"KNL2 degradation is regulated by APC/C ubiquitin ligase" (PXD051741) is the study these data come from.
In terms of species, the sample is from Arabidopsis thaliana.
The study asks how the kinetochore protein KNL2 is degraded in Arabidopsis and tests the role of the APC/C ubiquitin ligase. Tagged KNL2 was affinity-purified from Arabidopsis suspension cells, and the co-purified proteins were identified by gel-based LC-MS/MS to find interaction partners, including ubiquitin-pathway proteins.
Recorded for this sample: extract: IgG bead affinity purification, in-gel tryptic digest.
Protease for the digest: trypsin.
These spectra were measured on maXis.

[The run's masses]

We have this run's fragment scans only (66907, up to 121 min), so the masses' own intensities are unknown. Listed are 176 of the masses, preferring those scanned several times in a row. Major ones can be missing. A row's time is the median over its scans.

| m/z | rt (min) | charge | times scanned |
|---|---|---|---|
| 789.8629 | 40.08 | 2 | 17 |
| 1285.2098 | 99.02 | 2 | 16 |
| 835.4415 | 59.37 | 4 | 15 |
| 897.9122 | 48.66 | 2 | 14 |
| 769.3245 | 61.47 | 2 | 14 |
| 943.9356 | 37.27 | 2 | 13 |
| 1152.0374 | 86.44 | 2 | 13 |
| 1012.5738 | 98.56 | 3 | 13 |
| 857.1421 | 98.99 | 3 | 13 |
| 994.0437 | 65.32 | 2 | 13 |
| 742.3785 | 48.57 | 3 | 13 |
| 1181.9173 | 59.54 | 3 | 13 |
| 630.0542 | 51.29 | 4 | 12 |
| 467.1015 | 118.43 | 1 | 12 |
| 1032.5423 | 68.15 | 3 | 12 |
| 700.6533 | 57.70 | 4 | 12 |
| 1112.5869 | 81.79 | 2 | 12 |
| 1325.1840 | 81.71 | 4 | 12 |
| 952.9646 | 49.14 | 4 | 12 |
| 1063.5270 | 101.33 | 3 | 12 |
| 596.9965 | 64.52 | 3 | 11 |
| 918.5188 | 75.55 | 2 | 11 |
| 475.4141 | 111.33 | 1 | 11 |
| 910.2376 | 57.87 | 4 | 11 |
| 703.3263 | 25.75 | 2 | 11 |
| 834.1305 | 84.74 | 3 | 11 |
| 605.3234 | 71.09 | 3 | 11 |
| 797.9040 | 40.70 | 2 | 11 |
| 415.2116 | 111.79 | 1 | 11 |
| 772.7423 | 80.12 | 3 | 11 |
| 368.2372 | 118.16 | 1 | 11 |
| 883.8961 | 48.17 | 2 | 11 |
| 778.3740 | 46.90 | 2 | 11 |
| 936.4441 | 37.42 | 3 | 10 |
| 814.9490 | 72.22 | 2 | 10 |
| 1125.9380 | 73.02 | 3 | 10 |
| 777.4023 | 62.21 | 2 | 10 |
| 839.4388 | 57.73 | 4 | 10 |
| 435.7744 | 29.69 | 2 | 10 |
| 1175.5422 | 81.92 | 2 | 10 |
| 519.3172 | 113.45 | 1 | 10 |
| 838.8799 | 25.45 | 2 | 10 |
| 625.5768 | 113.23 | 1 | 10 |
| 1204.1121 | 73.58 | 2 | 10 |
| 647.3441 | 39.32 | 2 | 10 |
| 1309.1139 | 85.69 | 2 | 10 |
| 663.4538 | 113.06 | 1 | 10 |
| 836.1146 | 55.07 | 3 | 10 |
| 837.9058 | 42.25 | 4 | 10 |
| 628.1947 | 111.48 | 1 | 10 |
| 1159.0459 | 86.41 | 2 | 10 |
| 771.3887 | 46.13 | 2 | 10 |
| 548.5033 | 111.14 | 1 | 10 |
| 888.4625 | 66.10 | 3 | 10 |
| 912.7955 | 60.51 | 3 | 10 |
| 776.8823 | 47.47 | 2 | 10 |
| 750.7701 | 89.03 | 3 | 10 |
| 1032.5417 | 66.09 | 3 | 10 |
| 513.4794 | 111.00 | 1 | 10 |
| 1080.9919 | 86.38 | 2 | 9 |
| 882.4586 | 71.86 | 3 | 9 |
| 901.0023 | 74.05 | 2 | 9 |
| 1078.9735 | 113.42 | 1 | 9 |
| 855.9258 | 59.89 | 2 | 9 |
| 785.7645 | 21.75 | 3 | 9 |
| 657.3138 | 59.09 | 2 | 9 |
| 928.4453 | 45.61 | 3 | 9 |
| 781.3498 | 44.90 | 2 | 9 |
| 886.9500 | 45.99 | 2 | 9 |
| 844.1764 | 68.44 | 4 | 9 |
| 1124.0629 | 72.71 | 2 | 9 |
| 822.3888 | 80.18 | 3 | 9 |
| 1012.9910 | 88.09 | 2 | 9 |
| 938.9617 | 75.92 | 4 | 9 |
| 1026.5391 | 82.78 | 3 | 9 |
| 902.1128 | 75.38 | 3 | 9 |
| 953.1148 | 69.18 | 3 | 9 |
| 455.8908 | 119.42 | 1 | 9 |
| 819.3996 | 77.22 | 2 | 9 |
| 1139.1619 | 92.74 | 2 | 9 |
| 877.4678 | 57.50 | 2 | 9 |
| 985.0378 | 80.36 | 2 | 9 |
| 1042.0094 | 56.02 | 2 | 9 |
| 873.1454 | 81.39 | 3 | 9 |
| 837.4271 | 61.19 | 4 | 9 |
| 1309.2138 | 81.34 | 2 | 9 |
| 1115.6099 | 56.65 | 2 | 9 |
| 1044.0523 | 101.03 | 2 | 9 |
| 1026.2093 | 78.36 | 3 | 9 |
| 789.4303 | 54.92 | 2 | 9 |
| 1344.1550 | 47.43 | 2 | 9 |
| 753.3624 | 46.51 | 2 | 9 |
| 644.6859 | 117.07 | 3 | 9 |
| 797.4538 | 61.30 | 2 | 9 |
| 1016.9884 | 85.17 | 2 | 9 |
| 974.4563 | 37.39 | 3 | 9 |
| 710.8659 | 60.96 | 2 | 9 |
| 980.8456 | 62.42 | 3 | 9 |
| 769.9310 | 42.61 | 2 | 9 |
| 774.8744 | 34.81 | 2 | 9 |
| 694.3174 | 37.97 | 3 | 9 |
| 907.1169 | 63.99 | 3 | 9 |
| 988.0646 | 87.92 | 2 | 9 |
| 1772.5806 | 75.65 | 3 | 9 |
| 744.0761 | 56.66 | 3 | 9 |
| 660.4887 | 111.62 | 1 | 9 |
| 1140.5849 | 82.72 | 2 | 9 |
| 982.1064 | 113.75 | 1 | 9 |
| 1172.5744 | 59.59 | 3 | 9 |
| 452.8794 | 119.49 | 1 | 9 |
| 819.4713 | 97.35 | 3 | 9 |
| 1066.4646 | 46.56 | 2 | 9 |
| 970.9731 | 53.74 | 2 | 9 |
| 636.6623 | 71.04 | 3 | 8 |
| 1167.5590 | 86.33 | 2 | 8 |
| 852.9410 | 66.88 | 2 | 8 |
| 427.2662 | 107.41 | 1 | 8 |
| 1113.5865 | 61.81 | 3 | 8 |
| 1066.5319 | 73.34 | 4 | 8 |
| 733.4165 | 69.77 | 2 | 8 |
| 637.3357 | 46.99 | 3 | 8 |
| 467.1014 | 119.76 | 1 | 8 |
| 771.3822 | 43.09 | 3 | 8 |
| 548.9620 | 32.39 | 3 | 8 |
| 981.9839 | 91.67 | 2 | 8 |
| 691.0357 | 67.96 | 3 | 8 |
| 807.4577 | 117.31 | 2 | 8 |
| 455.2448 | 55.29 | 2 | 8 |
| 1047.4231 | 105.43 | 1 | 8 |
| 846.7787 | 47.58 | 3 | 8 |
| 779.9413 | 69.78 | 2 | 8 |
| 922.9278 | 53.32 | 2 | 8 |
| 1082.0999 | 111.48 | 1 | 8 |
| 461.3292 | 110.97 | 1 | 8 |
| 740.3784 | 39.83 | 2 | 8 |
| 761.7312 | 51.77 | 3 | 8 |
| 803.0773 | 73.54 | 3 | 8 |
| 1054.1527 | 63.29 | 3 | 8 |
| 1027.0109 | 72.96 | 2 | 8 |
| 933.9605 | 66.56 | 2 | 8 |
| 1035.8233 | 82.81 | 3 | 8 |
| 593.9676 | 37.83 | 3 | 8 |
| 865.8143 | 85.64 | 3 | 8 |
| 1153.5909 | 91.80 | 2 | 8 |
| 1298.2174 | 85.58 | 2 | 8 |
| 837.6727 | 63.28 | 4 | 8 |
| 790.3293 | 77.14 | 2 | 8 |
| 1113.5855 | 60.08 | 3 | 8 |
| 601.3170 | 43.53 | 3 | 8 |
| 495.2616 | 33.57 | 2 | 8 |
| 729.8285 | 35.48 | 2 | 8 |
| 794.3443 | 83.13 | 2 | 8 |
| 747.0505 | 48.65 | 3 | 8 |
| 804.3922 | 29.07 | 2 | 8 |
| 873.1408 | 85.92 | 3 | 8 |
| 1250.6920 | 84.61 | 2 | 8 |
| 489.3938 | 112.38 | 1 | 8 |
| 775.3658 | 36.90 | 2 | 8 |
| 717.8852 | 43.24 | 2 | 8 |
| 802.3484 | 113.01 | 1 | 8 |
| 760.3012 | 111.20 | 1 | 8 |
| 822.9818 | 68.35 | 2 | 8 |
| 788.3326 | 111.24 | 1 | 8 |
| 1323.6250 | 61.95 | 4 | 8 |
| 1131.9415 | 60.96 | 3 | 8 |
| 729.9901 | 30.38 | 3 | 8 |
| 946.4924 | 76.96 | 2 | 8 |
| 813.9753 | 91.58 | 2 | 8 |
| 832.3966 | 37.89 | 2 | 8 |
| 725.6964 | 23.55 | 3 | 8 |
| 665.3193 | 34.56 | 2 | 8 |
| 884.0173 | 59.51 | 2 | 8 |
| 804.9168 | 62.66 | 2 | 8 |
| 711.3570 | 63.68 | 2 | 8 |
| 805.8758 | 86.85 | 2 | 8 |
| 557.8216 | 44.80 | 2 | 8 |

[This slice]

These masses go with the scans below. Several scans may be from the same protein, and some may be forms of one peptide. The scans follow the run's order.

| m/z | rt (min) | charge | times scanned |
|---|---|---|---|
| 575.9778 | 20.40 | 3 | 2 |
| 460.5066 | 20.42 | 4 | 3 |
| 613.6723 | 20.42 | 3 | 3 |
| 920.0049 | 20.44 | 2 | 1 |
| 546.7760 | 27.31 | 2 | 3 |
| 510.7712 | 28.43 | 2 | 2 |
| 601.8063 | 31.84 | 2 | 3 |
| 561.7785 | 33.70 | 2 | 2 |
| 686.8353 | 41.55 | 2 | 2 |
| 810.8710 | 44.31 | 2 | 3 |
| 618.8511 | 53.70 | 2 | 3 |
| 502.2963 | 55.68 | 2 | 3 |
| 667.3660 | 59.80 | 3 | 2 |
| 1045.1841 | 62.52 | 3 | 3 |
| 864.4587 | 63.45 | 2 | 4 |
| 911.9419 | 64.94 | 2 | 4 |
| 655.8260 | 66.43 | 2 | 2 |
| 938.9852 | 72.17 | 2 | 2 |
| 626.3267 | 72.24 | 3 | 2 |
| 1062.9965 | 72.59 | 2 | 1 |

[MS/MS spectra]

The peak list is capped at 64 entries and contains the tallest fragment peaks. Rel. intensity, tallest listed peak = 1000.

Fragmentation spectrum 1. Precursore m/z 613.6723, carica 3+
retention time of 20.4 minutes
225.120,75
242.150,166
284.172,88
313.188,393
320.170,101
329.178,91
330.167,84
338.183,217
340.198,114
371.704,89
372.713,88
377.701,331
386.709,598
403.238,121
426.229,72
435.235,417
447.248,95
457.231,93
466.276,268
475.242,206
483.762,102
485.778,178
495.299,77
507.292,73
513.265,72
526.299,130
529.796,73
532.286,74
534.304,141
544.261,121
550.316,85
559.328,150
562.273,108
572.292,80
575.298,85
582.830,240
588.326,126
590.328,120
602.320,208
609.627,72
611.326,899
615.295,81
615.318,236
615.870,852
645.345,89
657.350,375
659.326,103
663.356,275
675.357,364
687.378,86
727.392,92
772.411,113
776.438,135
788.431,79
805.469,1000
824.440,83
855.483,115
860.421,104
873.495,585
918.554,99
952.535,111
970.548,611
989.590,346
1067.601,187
Ions assigned: 284.17 = y2 +HK; 526.30 = y4 +LE; 663.36 = y5 +H; 776.44 = y6 +I; 873.50 = y7 +P; 970.55 = y8 +P; 485.78 = y8^2; 1067.60 = y9 +P; 534.30 = y9^2; 582.83 = y10^2 +P; 338.18 = b3 +ISH; 475.24 = b4 +H; 588.33 = b5 +L; 675.36 = b6 +S; 772.41 = b7 +P; 386.71 = b7^2; 435.24 = b8^2 +P; 483.76 = b9^2 +P; 532.29 = b10^2 +P; 645.35 = y5-H2O; 855.48 = y7-H2O; 952.54 = y8-H2O; 320.17 = b3-H2O; 457.23 = b4-H2O; 329.18 = b6-H2O^2; 377.70 = b7-H2O^2; 426.23 = b8-H2O^2; 447.25 = a4; 590.33 = internal-PIHLE; 727.39 = internal-PIHLEH
Candidate: ISHHLSPPPPIHLEHK
Confidence in the match: firm, 99%

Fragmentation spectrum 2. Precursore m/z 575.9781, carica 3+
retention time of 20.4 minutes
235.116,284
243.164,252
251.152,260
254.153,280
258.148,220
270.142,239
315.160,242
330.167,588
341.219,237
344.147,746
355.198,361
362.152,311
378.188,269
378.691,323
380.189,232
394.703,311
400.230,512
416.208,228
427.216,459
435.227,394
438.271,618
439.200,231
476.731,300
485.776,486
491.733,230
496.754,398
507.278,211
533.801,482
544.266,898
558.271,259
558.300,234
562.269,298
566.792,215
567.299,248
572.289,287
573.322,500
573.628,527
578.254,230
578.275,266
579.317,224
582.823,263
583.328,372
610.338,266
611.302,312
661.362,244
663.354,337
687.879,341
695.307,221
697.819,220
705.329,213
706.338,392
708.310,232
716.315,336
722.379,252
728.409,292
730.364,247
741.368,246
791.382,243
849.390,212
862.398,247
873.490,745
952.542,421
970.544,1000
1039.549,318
Compared with scan 1, this peptide measures about 113.08 Da lighter. Recurring here: that scan's y5, y7, y8, y8^2 and y10^2. Moved by the same mass, divided by the ion's charge: that scan's b4 to 362.15 (b3 here), b6 to 562.27 (b5 here), b7^2 to 330.17 (b6^2 here), b8^2 to 378.69 (b7^2 here), b9^2 to 427.22 (b8^2 here).
Ions assigned: 663.35 = y5; 873.49 = y7 +PI; 970.54 = y8 +P; 485.78 = y8^2; 582.82 = y10^2 +PP; 362.15 = b3 +SHH; 562.27 = b5 +LS; 330.17 = b6^2 +P; 378.69 = b7^2 +P; 427.22 = b8^2 +P; 952.54 = y8-H2O; 344.15 = b3-H2O; 544.27 = b5-H2O; 380.19 = internal-HLE; 583.33 = y10^2 iso1
Candidate: SHHLSPPPPIHLEHK
Confidence in the match: fair, 80%

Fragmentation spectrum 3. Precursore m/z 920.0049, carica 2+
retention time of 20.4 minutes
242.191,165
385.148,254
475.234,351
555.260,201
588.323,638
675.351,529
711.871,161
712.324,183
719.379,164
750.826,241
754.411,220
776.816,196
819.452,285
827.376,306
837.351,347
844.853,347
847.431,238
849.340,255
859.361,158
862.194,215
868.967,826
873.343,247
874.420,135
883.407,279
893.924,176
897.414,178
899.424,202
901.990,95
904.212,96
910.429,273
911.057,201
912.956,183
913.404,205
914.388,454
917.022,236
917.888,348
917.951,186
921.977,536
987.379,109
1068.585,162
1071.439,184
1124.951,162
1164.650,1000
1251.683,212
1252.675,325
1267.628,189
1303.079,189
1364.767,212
Ions assigned: 1164.65 = y10; 1251.68 = y11 +S; 1364.77 = y12 +L; 588.32 = b5; 675.35 = b6 +S
Candidate: ISHHLSPPPPIHLEHK
Confidence in the match: tentative, 60%

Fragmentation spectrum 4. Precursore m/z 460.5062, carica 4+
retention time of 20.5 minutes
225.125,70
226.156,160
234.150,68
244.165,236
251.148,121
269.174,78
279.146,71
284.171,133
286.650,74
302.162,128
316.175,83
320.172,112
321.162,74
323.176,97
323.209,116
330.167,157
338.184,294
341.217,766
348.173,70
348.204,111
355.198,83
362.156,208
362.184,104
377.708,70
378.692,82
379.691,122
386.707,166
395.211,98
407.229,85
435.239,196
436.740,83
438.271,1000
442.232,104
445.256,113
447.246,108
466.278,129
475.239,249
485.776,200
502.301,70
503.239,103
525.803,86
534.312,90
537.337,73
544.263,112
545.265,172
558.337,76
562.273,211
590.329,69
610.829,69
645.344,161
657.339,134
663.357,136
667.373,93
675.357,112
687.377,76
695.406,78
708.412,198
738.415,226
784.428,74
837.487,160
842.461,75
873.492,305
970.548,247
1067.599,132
The same neutral mass as scan 1, at another charge and at about the same time. Shared peaks include that scan's b7^2, b8^2, y2, y5, y7, y8, y8^2 and y9.
Ions assigned: 284.17 = y2 +HK; 663.36 = y5 +HLE; 873.49 = y7 +PI; 970.55 = y8 +P; 485.78 = y8^2; 1067.60 = y9 +P; 338.18 = b3 +ISH; 475.24 = b4 +H; 675.36 = b6 +LS; 386.71 = b7^2 +P; 435.24 = b8^2 +P; 355.20 = b10^3 +PP; 645.34 = y5-H2O; 323.18 = y5-H2O^2; 320.17 = b3-H2O; 657.34 = b6-H2O; 377.71 = b7-H2O^2; 447.25 = a4; 348.20 = internal-PIH; 362.16 = internal-SHH; 445.26 = internal-PPIH; 502.30 = internal-PPPPI; 558.34 = internal-PPIHL; 590.33 = internal-PIHLE; 687.38 = internal-PPIHLE
Candidate: ISHHLSPPPPIHLEHK
Confidence in the match: firm, 98%

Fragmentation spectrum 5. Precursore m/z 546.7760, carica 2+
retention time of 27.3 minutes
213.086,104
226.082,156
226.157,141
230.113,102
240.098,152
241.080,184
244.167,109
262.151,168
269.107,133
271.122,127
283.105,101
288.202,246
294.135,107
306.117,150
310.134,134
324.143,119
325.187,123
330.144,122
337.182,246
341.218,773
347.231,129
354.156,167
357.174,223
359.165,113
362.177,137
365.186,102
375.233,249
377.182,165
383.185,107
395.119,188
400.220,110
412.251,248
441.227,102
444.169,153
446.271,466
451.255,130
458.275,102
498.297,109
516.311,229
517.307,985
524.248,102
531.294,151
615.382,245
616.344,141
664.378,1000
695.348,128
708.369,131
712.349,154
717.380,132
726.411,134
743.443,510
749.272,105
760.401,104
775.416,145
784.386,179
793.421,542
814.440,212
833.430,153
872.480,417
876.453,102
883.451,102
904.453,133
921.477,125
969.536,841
Ions assigned: 288.20 = y2 +IR; 375.23 = y3 +S; 446.27 = y4 +A; 517.31 = y5 +A; 664.38 = y6 +F; 793.42 = y7 +E; 921.48 = y8 +Q; 904.45 = y8-NH3; 283.11 = b3-NH3; 230.11 = internal-AAS; 377.18 = internal-FAAS
Candidate: GNQEFAASIR
Confidence in the match: firm, 99%

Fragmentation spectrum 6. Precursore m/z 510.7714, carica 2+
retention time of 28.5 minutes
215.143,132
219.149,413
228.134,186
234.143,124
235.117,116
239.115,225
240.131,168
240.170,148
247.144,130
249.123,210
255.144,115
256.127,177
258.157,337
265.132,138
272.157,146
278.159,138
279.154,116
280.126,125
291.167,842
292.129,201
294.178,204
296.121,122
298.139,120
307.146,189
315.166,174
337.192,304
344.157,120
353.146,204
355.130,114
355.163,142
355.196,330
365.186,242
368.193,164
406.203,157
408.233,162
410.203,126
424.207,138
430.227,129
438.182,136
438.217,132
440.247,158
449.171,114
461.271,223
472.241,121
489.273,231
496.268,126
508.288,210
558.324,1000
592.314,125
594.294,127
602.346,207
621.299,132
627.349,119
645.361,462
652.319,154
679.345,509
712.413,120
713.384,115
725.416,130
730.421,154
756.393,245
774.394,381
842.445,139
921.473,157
Ions assigned: 291.17 = y3 +SGK; 461.27 = y5 +GI; 558.32 = y6 +P; 645.36 = y7 +S; 774.39 = y8 +E; 921.47 = y9 +F; 247.14 = b2 +VF; 627.35 = y7-H2O; 756.39 = y8-H2O; 219.15 = a2; 315.17 = internal-GISG; 355.20 = internal-SPGI
Candidate: VFESPGISGK
Confidence in the match: firm, 99%

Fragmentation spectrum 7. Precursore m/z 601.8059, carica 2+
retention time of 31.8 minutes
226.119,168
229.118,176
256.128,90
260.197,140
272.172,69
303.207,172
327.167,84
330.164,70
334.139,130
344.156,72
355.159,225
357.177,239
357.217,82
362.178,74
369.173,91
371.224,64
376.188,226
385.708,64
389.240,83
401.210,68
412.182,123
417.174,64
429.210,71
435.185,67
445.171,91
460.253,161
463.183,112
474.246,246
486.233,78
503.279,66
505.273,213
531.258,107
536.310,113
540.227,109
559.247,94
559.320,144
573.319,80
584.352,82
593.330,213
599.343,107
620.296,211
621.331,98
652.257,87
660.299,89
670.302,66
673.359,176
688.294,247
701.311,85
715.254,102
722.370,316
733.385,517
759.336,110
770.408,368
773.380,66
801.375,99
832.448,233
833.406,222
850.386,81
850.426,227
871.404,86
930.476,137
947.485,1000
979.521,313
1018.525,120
Ions assigned: 260.20 = y2 +IK; 389.24 = y3 +E; 536.31 = y4 +F; 593.33 = y5 +G; 722.37 = y6 +E; 850.43 = y7 +Q; 947.49 = y8 +P; 474.25 = y8^2; 1018.53 = y9 +A; 256.13 = b3 +SPA; 371.22 = y3-H2O; 833.41 = y7-NH3; 334.14 = internal-EGF; 355.16 = internal-PQE; 412.18 = internal-PQEG; 463.18 = internal-EGFE; 559.25 = internal-PQEGF; 688.29 = internal-PQEGFE
Candidate: SPAPQEGFEIK
Confidence in the match: firm, 99%

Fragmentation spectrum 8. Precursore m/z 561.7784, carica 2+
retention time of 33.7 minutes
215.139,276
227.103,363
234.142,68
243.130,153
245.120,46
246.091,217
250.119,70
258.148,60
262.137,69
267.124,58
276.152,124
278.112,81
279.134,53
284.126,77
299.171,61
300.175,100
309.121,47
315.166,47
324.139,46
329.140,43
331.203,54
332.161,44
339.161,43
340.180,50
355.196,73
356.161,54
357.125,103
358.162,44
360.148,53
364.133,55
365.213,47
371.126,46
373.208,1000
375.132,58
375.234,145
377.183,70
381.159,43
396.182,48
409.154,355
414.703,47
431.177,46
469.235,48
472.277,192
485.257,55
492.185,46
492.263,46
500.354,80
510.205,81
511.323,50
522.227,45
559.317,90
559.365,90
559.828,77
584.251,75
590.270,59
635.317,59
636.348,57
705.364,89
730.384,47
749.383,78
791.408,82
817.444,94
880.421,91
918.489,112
Ions assigned: 276.15 = y2 +EK; 373.21 = y3 +P; 472.28 = y4 +V; 749.38 = y6 +NY; 880.42 = y7 +M; 243.13 = b2 +LE; 258.15 = y2-H2O; 355.20 = y3-H2O; 356.16 = b3-H2O; 215.14 = a2; 357.13 = internal-EMN-H2O; 375.13 = internal-EMN; 377.18 = internal-NYV; 409.15 = internal-MNY
Candidate: LEMNYVPEK
Confidence in the match: firm, 99%

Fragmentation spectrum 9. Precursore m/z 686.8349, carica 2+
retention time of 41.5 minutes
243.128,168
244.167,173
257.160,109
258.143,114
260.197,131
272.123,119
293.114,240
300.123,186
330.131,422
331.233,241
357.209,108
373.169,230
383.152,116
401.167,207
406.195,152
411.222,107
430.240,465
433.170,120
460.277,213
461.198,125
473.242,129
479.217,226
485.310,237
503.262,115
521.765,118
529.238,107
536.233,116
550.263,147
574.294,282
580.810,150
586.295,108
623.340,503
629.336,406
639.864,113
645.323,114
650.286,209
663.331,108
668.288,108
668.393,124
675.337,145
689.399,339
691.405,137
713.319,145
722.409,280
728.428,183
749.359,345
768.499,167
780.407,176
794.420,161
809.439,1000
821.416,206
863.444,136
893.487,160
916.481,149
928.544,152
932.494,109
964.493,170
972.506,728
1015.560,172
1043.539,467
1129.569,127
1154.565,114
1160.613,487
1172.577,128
Ions assigned: 331.23 = y3 +LAK; 460.28 = y4 +E; 623.34 = y5 +Y; 722.41 = y6 +V; 809.44 = y7 +S; 972.51 = y8 +Y; 1043.54 = y9 +A; 1172.58 = y10 +E; 330.13 = b3 +AEE; 401.17 = b4 +A; 1154.57 = y10-H2O; 383.15 = b4-H2O; 406.20 = internal-YEL; 479.22 = internal-SVYE
Candidate: AEEAYSVYELAK
Confidence in the match: firm, 99%

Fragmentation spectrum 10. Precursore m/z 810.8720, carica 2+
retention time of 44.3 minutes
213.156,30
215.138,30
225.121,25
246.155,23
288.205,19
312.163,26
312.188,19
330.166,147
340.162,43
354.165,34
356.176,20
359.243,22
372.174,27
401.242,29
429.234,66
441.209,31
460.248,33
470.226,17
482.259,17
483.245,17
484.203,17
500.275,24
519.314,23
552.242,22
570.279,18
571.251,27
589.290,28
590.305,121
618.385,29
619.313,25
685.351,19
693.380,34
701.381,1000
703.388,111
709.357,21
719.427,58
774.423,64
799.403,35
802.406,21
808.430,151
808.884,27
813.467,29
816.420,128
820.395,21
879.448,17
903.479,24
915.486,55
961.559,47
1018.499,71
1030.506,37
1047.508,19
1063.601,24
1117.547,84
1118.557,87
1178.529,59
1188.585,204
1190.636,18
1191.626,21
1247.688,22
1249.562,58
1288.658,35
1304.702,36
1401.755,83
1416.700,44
Ions assigned: 288.21 = y2 +IR; 359.24 = y3 +A; 590.31 = y5 +C(cam)A; 703.39 = y6 +I; 774.42 = y7 +A; 903.48 = y8 +E; 1018.50 = y9 +D; 1178.53 = y10 +C(cam); 1249.56 = y11 +A; 372.17 = b3 +EIE; 225.12 = b2-H2O; 354.17 = b3-H2O; 215.14 = a2
Candidate: EIEAC(cam)DEAIC(cam)AAIR
Confidence in the match: firm, 99%

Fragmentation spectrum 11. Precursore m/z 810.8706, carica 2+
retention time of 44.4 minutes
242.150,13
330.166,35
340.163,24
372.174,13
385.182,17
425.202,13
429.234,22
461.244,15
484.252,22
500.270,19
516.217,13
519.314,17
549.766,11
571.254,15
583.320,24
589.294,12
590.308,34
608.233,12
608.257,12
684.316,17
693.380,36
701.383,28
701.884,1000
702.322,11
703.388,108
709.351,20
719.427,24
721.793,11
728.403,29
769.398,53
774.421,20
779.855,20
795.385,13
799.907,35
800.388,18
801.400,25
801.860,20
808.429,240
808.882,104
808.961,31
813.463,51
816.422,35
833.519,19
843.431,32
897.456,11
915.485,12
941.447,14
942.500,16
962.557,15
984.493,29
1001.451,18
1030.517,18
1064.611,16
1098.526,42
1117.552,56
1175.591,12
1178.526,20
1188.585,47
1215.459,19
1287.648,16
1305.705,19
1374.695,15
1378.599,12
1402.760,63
The same precursor as scan 10 and at about the same time. Shared peaks include scan 10's b3, y5, y6, y7 and y10.
Ions assigned: 590.31 = y5; 703.39 = y6 +I; 774.42 = y7 +A; 1178.53 = y10 +C(cam)DE; 1378.60 = y12 +EA; 372.17 = b3 +EIE; 1001.45 = y9-NH3; 425.20 = b4-H2O; 801.86 = prec-H2O^2
Candidate: EIEAC(cam)DEAIC(cam)AAIR
Confidence in the match: good, 90%

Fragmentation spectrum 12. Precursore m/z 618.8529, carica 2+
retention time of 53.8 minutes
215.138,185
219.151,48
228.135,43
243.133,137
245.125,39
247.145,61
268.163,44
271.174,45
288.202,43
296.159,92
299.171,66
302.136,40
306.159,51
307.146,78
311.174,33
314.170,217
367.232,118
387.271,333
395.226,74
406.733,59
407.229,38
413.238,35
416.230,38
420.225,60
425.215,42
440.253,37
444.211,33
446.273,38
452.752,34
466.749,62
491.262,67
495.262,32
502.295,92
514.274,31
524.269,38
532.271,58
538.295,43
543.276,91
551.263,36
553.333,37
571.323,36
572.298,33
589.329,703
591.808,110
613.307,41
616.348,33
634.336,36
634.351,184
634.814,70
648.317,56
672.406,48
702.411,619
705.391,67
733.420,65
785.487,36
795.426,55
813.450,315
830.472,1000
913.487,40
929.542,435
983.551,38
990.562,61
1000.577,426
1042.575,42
Ions assigned: 307.15 = y2 +C(cam)K; 420.23 = y3 +L; 491.26 = y4 +A; 705.39 = y6 +IT; 990.56 = y9 +ATL; 247.15 = b2 +FV; 219.15 = a2
Candidate: FVATLITALC(cam)K
Confidence in the match: good, 90%

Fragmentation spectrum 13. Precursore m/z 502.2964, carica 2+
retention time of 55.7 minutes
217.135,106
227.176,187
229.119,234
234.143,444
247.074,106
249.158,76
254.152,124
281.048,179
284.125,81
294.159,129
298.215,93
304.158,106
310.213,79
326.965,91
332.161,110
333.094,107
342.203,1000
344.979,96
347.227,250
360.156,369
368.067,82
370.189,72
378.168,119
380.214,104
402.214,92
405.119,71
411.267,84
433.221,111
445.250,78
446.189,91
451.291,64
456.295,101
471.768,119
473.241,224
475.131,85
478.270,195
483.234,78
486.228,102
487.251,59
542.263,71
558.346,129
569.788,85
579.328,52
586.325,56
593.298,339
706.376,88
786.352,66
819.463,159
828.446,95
Ions assigned: 234.14 = y2 +SK; 347.23 = y3 +I; 478.27 = y4 +M; 593.30 = y5 +D; 706.38 = y6 +L; 819.46 = y7 +L; 298.22 = b3 +ALL; 332.16 = internal-MIS; 342.20 = internal-LLD; 360.16 = internal-LDM; 473.24 = internal-LLDM
Candidate: ALLLDMISK
Confidence in the match: firm, 99%

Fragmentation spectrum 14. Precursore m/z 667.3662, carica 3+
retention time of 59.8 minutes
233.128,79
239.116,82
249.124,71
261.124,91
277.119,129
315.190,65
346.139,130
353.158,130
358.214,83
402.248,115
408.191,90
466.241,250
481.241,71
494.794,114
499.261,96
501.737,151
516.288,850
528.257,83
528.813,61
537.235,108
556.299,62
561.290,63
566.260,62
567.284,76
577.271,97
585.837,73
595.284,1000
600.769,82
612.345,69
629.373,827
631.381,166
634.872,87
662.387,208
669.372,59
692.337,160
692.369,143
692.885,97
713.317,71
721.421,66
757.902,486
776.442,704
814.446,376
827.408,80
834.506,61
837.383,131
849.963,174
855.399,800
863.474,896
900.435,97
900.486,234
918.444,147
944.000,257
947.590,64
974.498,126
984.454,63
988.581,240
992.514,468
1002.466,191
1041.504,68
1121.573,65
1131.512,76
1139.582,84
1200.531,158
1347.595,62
Ions assigned: 634.87 = y11^2; 757.90 = y13^2 +MD; 814.45 = y14^2 +L; 849.96 = y15^2 +A; 900.49 = y16^2 +T; 944.00 = y17^2 +S
Candidate: LSTALMDVLGIEVETRPR
Confidence in the match: good, 90%

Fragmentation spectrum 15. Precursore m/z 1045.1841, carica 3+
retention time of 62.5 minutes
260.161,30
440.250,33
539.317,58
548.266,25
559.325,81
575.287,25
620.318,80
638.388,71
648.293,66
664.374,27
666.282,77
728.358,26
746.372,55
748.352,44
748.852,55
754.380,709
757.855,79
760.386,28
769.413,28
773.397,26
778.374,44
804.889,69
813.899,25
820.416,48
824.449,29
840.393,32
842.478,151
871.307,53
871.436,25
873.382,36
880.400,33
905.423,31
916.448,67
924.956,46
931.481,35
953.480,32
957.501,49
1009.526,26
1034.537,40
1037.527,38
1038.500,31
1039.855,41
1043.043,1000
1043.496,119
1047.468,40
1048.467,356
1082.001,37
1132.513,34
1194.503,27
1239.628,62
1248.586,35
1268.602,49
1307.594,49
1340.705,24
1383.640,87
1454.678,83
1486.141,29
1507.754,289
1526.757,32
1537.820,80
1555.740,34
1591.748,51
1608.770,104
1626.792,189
Ions assigned: 842.48 = y7; 957.50 = y8 +D; 1239.63 = y11 +PNA; 620.32 = y11^2; 1507.75 = y14 +PGN; 754.38 = y14^2; 871.44 = b7; 1626.79 = b14; 1038.50 = b9-H2O; 1608.77 = b14-H2O
Candidate: IYVFNSFANQNNTIPGNPNADPPTWTLK
Confidence in the match: tentative, 60%

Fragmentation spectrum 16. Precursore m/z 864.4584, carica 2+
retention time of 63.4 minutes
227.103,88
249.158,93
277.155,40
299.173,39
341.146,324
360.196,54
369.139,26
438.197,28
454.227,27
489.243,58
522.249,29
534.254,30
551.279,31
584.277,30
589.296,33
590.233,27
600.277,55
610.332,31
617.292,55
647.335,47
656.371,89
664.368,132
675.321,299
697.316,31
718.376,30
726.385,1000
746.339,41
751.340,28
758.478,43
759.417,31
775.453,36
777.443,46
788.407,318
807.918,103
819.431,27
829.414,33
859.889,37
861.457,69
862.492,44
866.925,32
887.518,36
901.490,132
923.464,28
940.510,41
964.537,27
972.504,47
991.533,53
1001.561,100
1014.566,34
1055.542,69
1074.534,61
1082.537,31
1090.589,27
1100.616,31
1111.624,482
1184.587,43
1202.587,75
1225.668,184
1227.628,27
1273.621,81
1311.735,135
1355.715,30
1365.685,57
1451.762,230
Ions assigned: 360.20 = y3 +NAR; 489.24 = y4 +E; 675.32 = y5 +W; 788.41 = y6 +I; 901.49 = y7 +I; 1014.57 = y8 +L; 1111.62 = y9 +P; 1225.67 = y10 +N; 1451.76 = y12 +PE; 726.39 = y12^2; 807.92 = y13^2 +Y; 277.16 = b2 +LY; 617.29 = b5 +PEN; 940.51 = b8 +PLI; 697.32 = b6-NH3; 249.16 = a2; 589.30 = a5; 227.10 = internal-PE; 341.15 = internal-PEN; 438.20 = internal-PENP; 454.23 = internal-ENPL; 551.28 = internal-PENPL; 664.37 = internal-PENPLI
Candidate: LYPENPLIIWENAR
Confidence in the match: firm, 99%

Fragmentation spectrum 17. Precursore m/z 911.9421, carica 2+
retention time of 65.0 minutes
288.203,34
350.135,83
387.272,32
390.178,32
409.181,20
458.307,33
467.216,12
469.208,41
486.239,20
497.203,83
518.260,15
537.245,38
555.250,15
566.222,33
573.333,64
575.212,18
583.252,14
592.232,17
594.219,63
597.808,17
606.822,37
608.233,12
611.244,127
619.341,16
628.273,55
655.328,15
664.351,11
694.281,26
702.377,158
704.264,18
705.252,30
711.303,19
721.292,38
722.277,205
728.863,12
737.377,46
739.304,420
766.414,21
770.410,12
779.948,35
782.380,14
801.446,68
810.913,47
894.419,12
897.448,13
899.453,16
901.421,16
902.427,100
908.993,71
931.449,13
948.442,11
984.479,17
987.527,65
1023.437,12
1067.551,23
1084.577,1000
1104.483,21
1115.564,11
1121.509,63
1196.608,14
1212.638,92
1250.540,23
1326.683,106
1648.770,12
Ions assigned: 288.20 = y2 +IR; 387.27 = y3 +V; 458.31 = y4 +A; 573.33 = y5 +D; 702.38 = y6 +E; 801.45 = y7 +V; 987.53 = y8 +W; 1084.58 = y9 +P; 1212.64 = y10 +Q; 606.82 = y10^2; 1326.68 = y11 +N; 737.38 = y12^2 +F; 810.91 = y13^2 +F; 350.14 = b3 +SDF; 497.20 = b4 +F; 611.24 = b5 +N; 739.30 = b6 +Q; 1121.51 = b9 +PWV; 1250.54 = b10 +E; 1648.77 = b14; 1067.55 = y9-NH3; 655.33 = y11-NH3^2; 728.86 = y12-NH3^2; 594.22 = b5-NH3; 721.29 = b6-H2O; 722.28 = b6-NH3; 1104.48 = b9-NH3; 469.21 = a4; 583.25 = a5; 390.18 = internal-FNQ; 537.25 = internal-FFNQ
Candidate: SDFFNQPWVEDAVIR
Confidence in the match: firm, 99%

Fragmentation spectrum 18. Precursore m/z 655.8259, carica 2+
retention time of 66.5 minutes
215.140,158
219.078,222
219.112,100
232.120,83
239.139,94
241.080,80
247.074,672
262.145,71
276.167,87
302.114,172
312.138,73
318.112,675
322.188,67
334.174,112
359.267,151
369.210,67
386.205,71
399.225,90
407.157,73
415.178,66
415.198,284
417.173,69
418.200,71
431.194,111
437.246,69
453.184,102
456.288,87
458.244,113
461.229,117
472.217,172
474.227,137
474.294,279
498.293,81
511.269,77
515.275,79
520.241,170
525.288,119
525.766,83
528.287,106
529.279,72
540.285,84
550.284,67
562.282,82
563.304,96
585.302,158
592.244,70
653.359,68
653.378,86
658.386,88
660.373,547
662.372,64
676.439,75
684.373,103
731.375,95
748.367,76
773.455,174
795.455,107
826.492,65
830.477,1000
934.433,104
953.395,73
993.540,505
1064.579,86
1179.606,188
Ions assigned: 359.27 = y3 +LVK; 474.29 = y4 +D; 660.37 = y5 +W; 773.46 = y6 +L; 830.48 = y7 +G; 993.54 = y8 +Y; 1064.58 = y9 +A; 1179.61 = y10 +D; 247.07 = b2 +MD; 318.11 = b3 +A; 219.08 = a2; 302.11 = internal-WD; 334.17 = internal-YGL; 407.16 = internal-DAYG; 415.20 = internal-LWD; 472.22 = internal-GLWD
Candidate: MDAYGLWDLVK
Confidence in the match: firm, 99%

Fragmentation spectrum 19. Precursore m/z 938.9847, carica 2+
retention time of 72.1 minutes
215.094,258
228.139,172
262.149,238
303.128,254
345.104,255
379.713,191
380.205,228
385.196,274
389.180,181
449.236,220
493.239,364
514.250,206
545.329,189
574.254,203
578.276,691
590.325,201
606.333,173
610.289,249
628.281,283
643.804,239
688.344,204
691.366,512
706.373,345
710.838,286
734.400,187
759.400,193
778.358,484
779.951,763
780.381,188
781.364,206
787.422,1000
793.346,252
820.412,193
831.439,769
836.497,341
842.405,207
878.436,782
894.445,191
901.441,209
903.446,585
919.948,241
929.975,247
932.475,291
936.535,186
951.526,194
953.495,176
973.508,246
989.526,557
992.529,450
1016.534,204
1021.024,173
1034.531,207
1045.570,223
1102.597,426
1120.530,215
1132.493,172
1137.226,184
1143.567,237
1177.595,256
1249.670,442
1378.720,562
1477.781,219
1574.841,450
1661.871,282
Ions assigned: 449.24 = y4; 578.28 = y5 +E; 691.37 = y6 +I; 989.53 = y9 +NAL; 1102.60 = y10 +I; 1249.67 = y11 +F; 1378.72 = y12 +E; 1477.78 = y13 +V; 1574.84 = y14 +P; 1661.87 = y15 +S; 831.44 = y15^2; 303.13 = b3 +SQS; 787.42 = y7-NH3; 610.29 = b6-H2O; 929.98 = prec-H2O^2
Candidate: SQSPVEFINALIESQSK
Confidence in the match: firm, 99%

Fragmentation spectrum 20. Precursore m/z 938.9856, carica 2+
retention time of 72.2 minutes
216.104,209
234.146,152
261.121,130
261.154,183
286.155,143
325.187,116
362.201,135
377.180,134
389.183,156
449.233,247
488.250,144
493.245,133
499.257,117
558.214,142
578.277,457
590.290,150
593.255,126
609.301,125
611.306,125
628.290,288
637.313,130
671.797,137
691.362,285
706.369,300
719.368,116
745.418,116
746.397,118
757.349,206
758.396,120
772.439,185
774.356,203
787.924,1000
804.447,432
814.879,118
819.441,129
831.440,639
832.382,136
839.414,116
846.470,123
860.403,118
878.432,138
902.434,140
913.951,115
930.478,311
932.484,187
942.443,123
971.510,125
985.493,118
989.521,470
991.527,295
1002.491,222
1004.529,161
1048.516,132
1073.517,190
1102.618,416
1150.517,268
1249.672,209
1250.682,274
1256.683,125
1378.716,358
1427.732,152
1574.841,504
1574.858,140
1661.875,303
Same precursor as scan 19 and at about the same time. The peaks in common include scan 19's y6, y9, y10, y11, y12, y14, y15 and y15^2.
Ions assigned: 234.15 = y2 +SK; 362.20 = y3 +Q; 449.23 = y4 +S; 578.28 = y5 +E; 691.36 = y6 +I; 804.45 = y7 +L; 989.52 = y9 +NA; 1102.62 = y10 +I; 1249.67 = y11 +F; 1378.72 = y12 +E; 1574.84 = y14 +PV; 787.92 = y14^2; 1661.88 = y15 +S; 831.44 = y15^2; 499.26 = b5; 628.29 = b6 +E; 1002.49 = b9 +FIN; 1073.52 = b10 +A; 971.51 = y9-H2O; 757.35 = b7-H2O; 930.48 = prec-NH3^2; 1250.68 = y11 iso1
Candidate: SQSPVEFINALIESQSK
Confidence in the match: firm, 99%

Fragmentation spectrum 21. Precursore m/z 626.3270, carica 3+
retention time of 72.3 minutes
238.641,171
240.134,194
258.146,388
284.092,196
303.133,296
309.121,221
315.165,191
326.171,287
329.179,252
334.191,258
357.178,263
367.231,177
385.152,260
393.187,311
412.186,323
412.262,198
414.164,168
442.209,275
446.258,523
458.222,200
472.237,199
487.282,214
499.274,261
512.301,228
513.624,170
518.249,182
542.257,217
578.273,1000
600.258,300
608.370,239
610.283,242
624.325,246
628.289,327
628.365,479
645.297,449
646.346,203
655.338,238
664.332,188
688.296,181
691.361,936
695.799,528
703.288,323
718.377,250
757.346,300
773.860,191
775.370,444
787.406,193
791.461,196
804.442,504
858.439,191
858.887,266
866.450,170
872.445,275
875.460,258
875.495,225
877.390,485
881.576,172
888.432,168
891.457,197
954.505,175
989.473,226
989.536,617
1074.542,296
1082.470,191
The same neutral mass as scan 20, at another charge and at about the same time. Recurring here: that scan's b6, y5, y6, y7 and y9.
Ions assigned: 578.27 = y5; 691.36 = y6 +I; 804.44 = y7 +L; 875.50 = y8 +A; 989.54 = y9 +N; 303.13 = b3 +SQS; 628.29 = b6 +PVE; 775.37 = b7 +F; 888.43 = b8 +I; 787.41 = y7-NH3; 610.28 = b6-H2O; 757.35 = b7-H2O; 326.17 = internal-PVE; 458.22 = internal-IESQ
Candidate: SQSPVEFINALIESQSK
Confidence in the match: firm, 99%

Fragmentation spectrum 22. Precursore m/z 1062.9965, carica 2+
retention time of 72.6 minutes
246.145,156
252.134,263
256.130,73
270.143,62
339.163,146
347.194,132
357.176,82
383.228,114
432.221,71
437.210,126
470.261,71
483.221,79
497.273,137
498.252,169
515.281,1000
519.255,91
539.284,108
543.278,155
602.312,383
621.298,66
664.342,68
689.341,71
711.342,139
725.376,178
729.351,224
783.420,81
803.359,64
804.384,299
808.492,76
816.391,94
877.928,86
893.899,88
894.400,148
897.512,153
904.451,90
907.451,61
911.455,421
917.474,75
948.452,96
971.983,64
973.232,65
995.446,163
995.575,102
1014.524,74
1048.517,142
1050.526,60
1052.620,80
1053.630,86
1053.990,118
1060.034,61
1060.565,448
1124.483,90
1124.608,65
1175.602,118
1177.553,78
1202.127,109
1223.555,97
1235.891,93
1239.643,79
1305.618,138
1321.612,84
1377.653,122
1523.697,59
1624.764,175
Ions assigned: 432.22 = y4; 519.26 = y5 +S; 804.38 = y8 +GDL; 917.47 = y9 +L; 1048.52 = y10 +M; 1177.55 = y11 +E; 1305.62 = y12 +Q; 1523.70 = y14 +FA; 1624.76 = y15 +T; 948.45 = b9; 1321.61 = b12 +EML; 729.35 = y7-H2O; 911.46 = y17-NH3^2; 483.22 = b5-H2O; 803.36 = b8-NH3; 1053.99 = prec-H2O^2
Candidate: NDGTITFAQEMLGDLSGEAR
Confidence in the match: good, 90%

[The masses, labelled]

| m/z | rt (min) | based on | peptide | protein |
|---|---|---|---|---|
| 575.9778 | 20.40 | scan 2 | SHHLSPPPPIHLEHK (uncertain) | At5g14170, if the peptide is right |
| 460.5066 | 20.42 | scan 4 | ISHHLSPPPPIHLEHK | At5g14170 |
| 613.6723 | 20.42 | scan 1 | ISHHLSPPPPIHLEHK | At5g14170 |
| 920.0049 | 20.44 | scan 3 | ISHHLSPPPPIHLEHK (uncertain) | At5g14170, if the peptide is right |
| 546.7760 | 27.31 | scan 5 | GNQEFAASIR | At5g14170 |
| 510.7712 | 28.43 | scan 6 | VFESPGISGK | At3g02650 |
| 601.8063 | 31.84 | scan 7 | SPAPQEGFEIK | At5g14170 |
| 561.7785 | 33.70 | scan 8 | LEMNYVPEK | At5g14170 |
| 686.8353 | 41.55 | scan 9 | AEEAYSVYELAK | At3g02650 |
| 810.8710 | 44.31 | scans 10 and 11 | EIEAC(cam)DEAIC(cam)AAIR | At5g14170 |
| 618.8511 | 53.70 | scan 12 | FVATLITALC(cam)K | At3g02650 |
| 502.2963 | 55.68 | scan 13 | ALLLDMISK | At3g02650 |
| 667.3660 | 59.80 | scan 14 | LSTALMDVLGIEVETRPR | At5g14170 |
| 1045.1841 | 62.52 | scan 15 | IYVFNSFANQNNTIPGNPNADPPTWTLK (uncertain) | At5g14170, if the peptide is right |
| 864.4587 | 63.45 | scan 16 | LYPENPLIIWENAR | At5g14170 |
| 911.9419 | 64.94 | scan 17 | SDFFNQPWVEDAVIR | At5g14170 |
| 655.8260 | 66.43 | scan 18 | MDAYGLWDLVK | At3g02650 |
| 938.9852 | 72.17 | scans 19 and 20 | SQSPVEFINALIESQSK | At5g14170 |
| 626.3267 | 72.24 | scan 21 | SQSPVEFINALIESQSK | At5g14170 |
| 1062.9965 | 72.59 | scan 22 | NDGTITFAQEMLGDLSGEAR | At3g02650 |

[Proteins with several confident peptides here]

- Scans 1, 4, 5, 7, 8, 10, 11, 14, 16, 17, 19, 20 and 21: 9 peptides of SWI/SNF complex component SNF12 homolog (At5g14170, Q9FMT4). These scans cover residues 273-297, 300-318, 321-338, 385-400, 440-453, 469-485 and 504-518 of its 534 residues. Scans 2, 3 and 15 may belong here too.
- Scans 6, 9, 12, 13, 18 and 22: 6 peptides of Small ribosomal subunit protein mS80 (rPPR6) (At3g02650, P0C896). These scans cover residues 163-172, 208-218, 317-328, 338-368 and 393-401 of its 576 residues.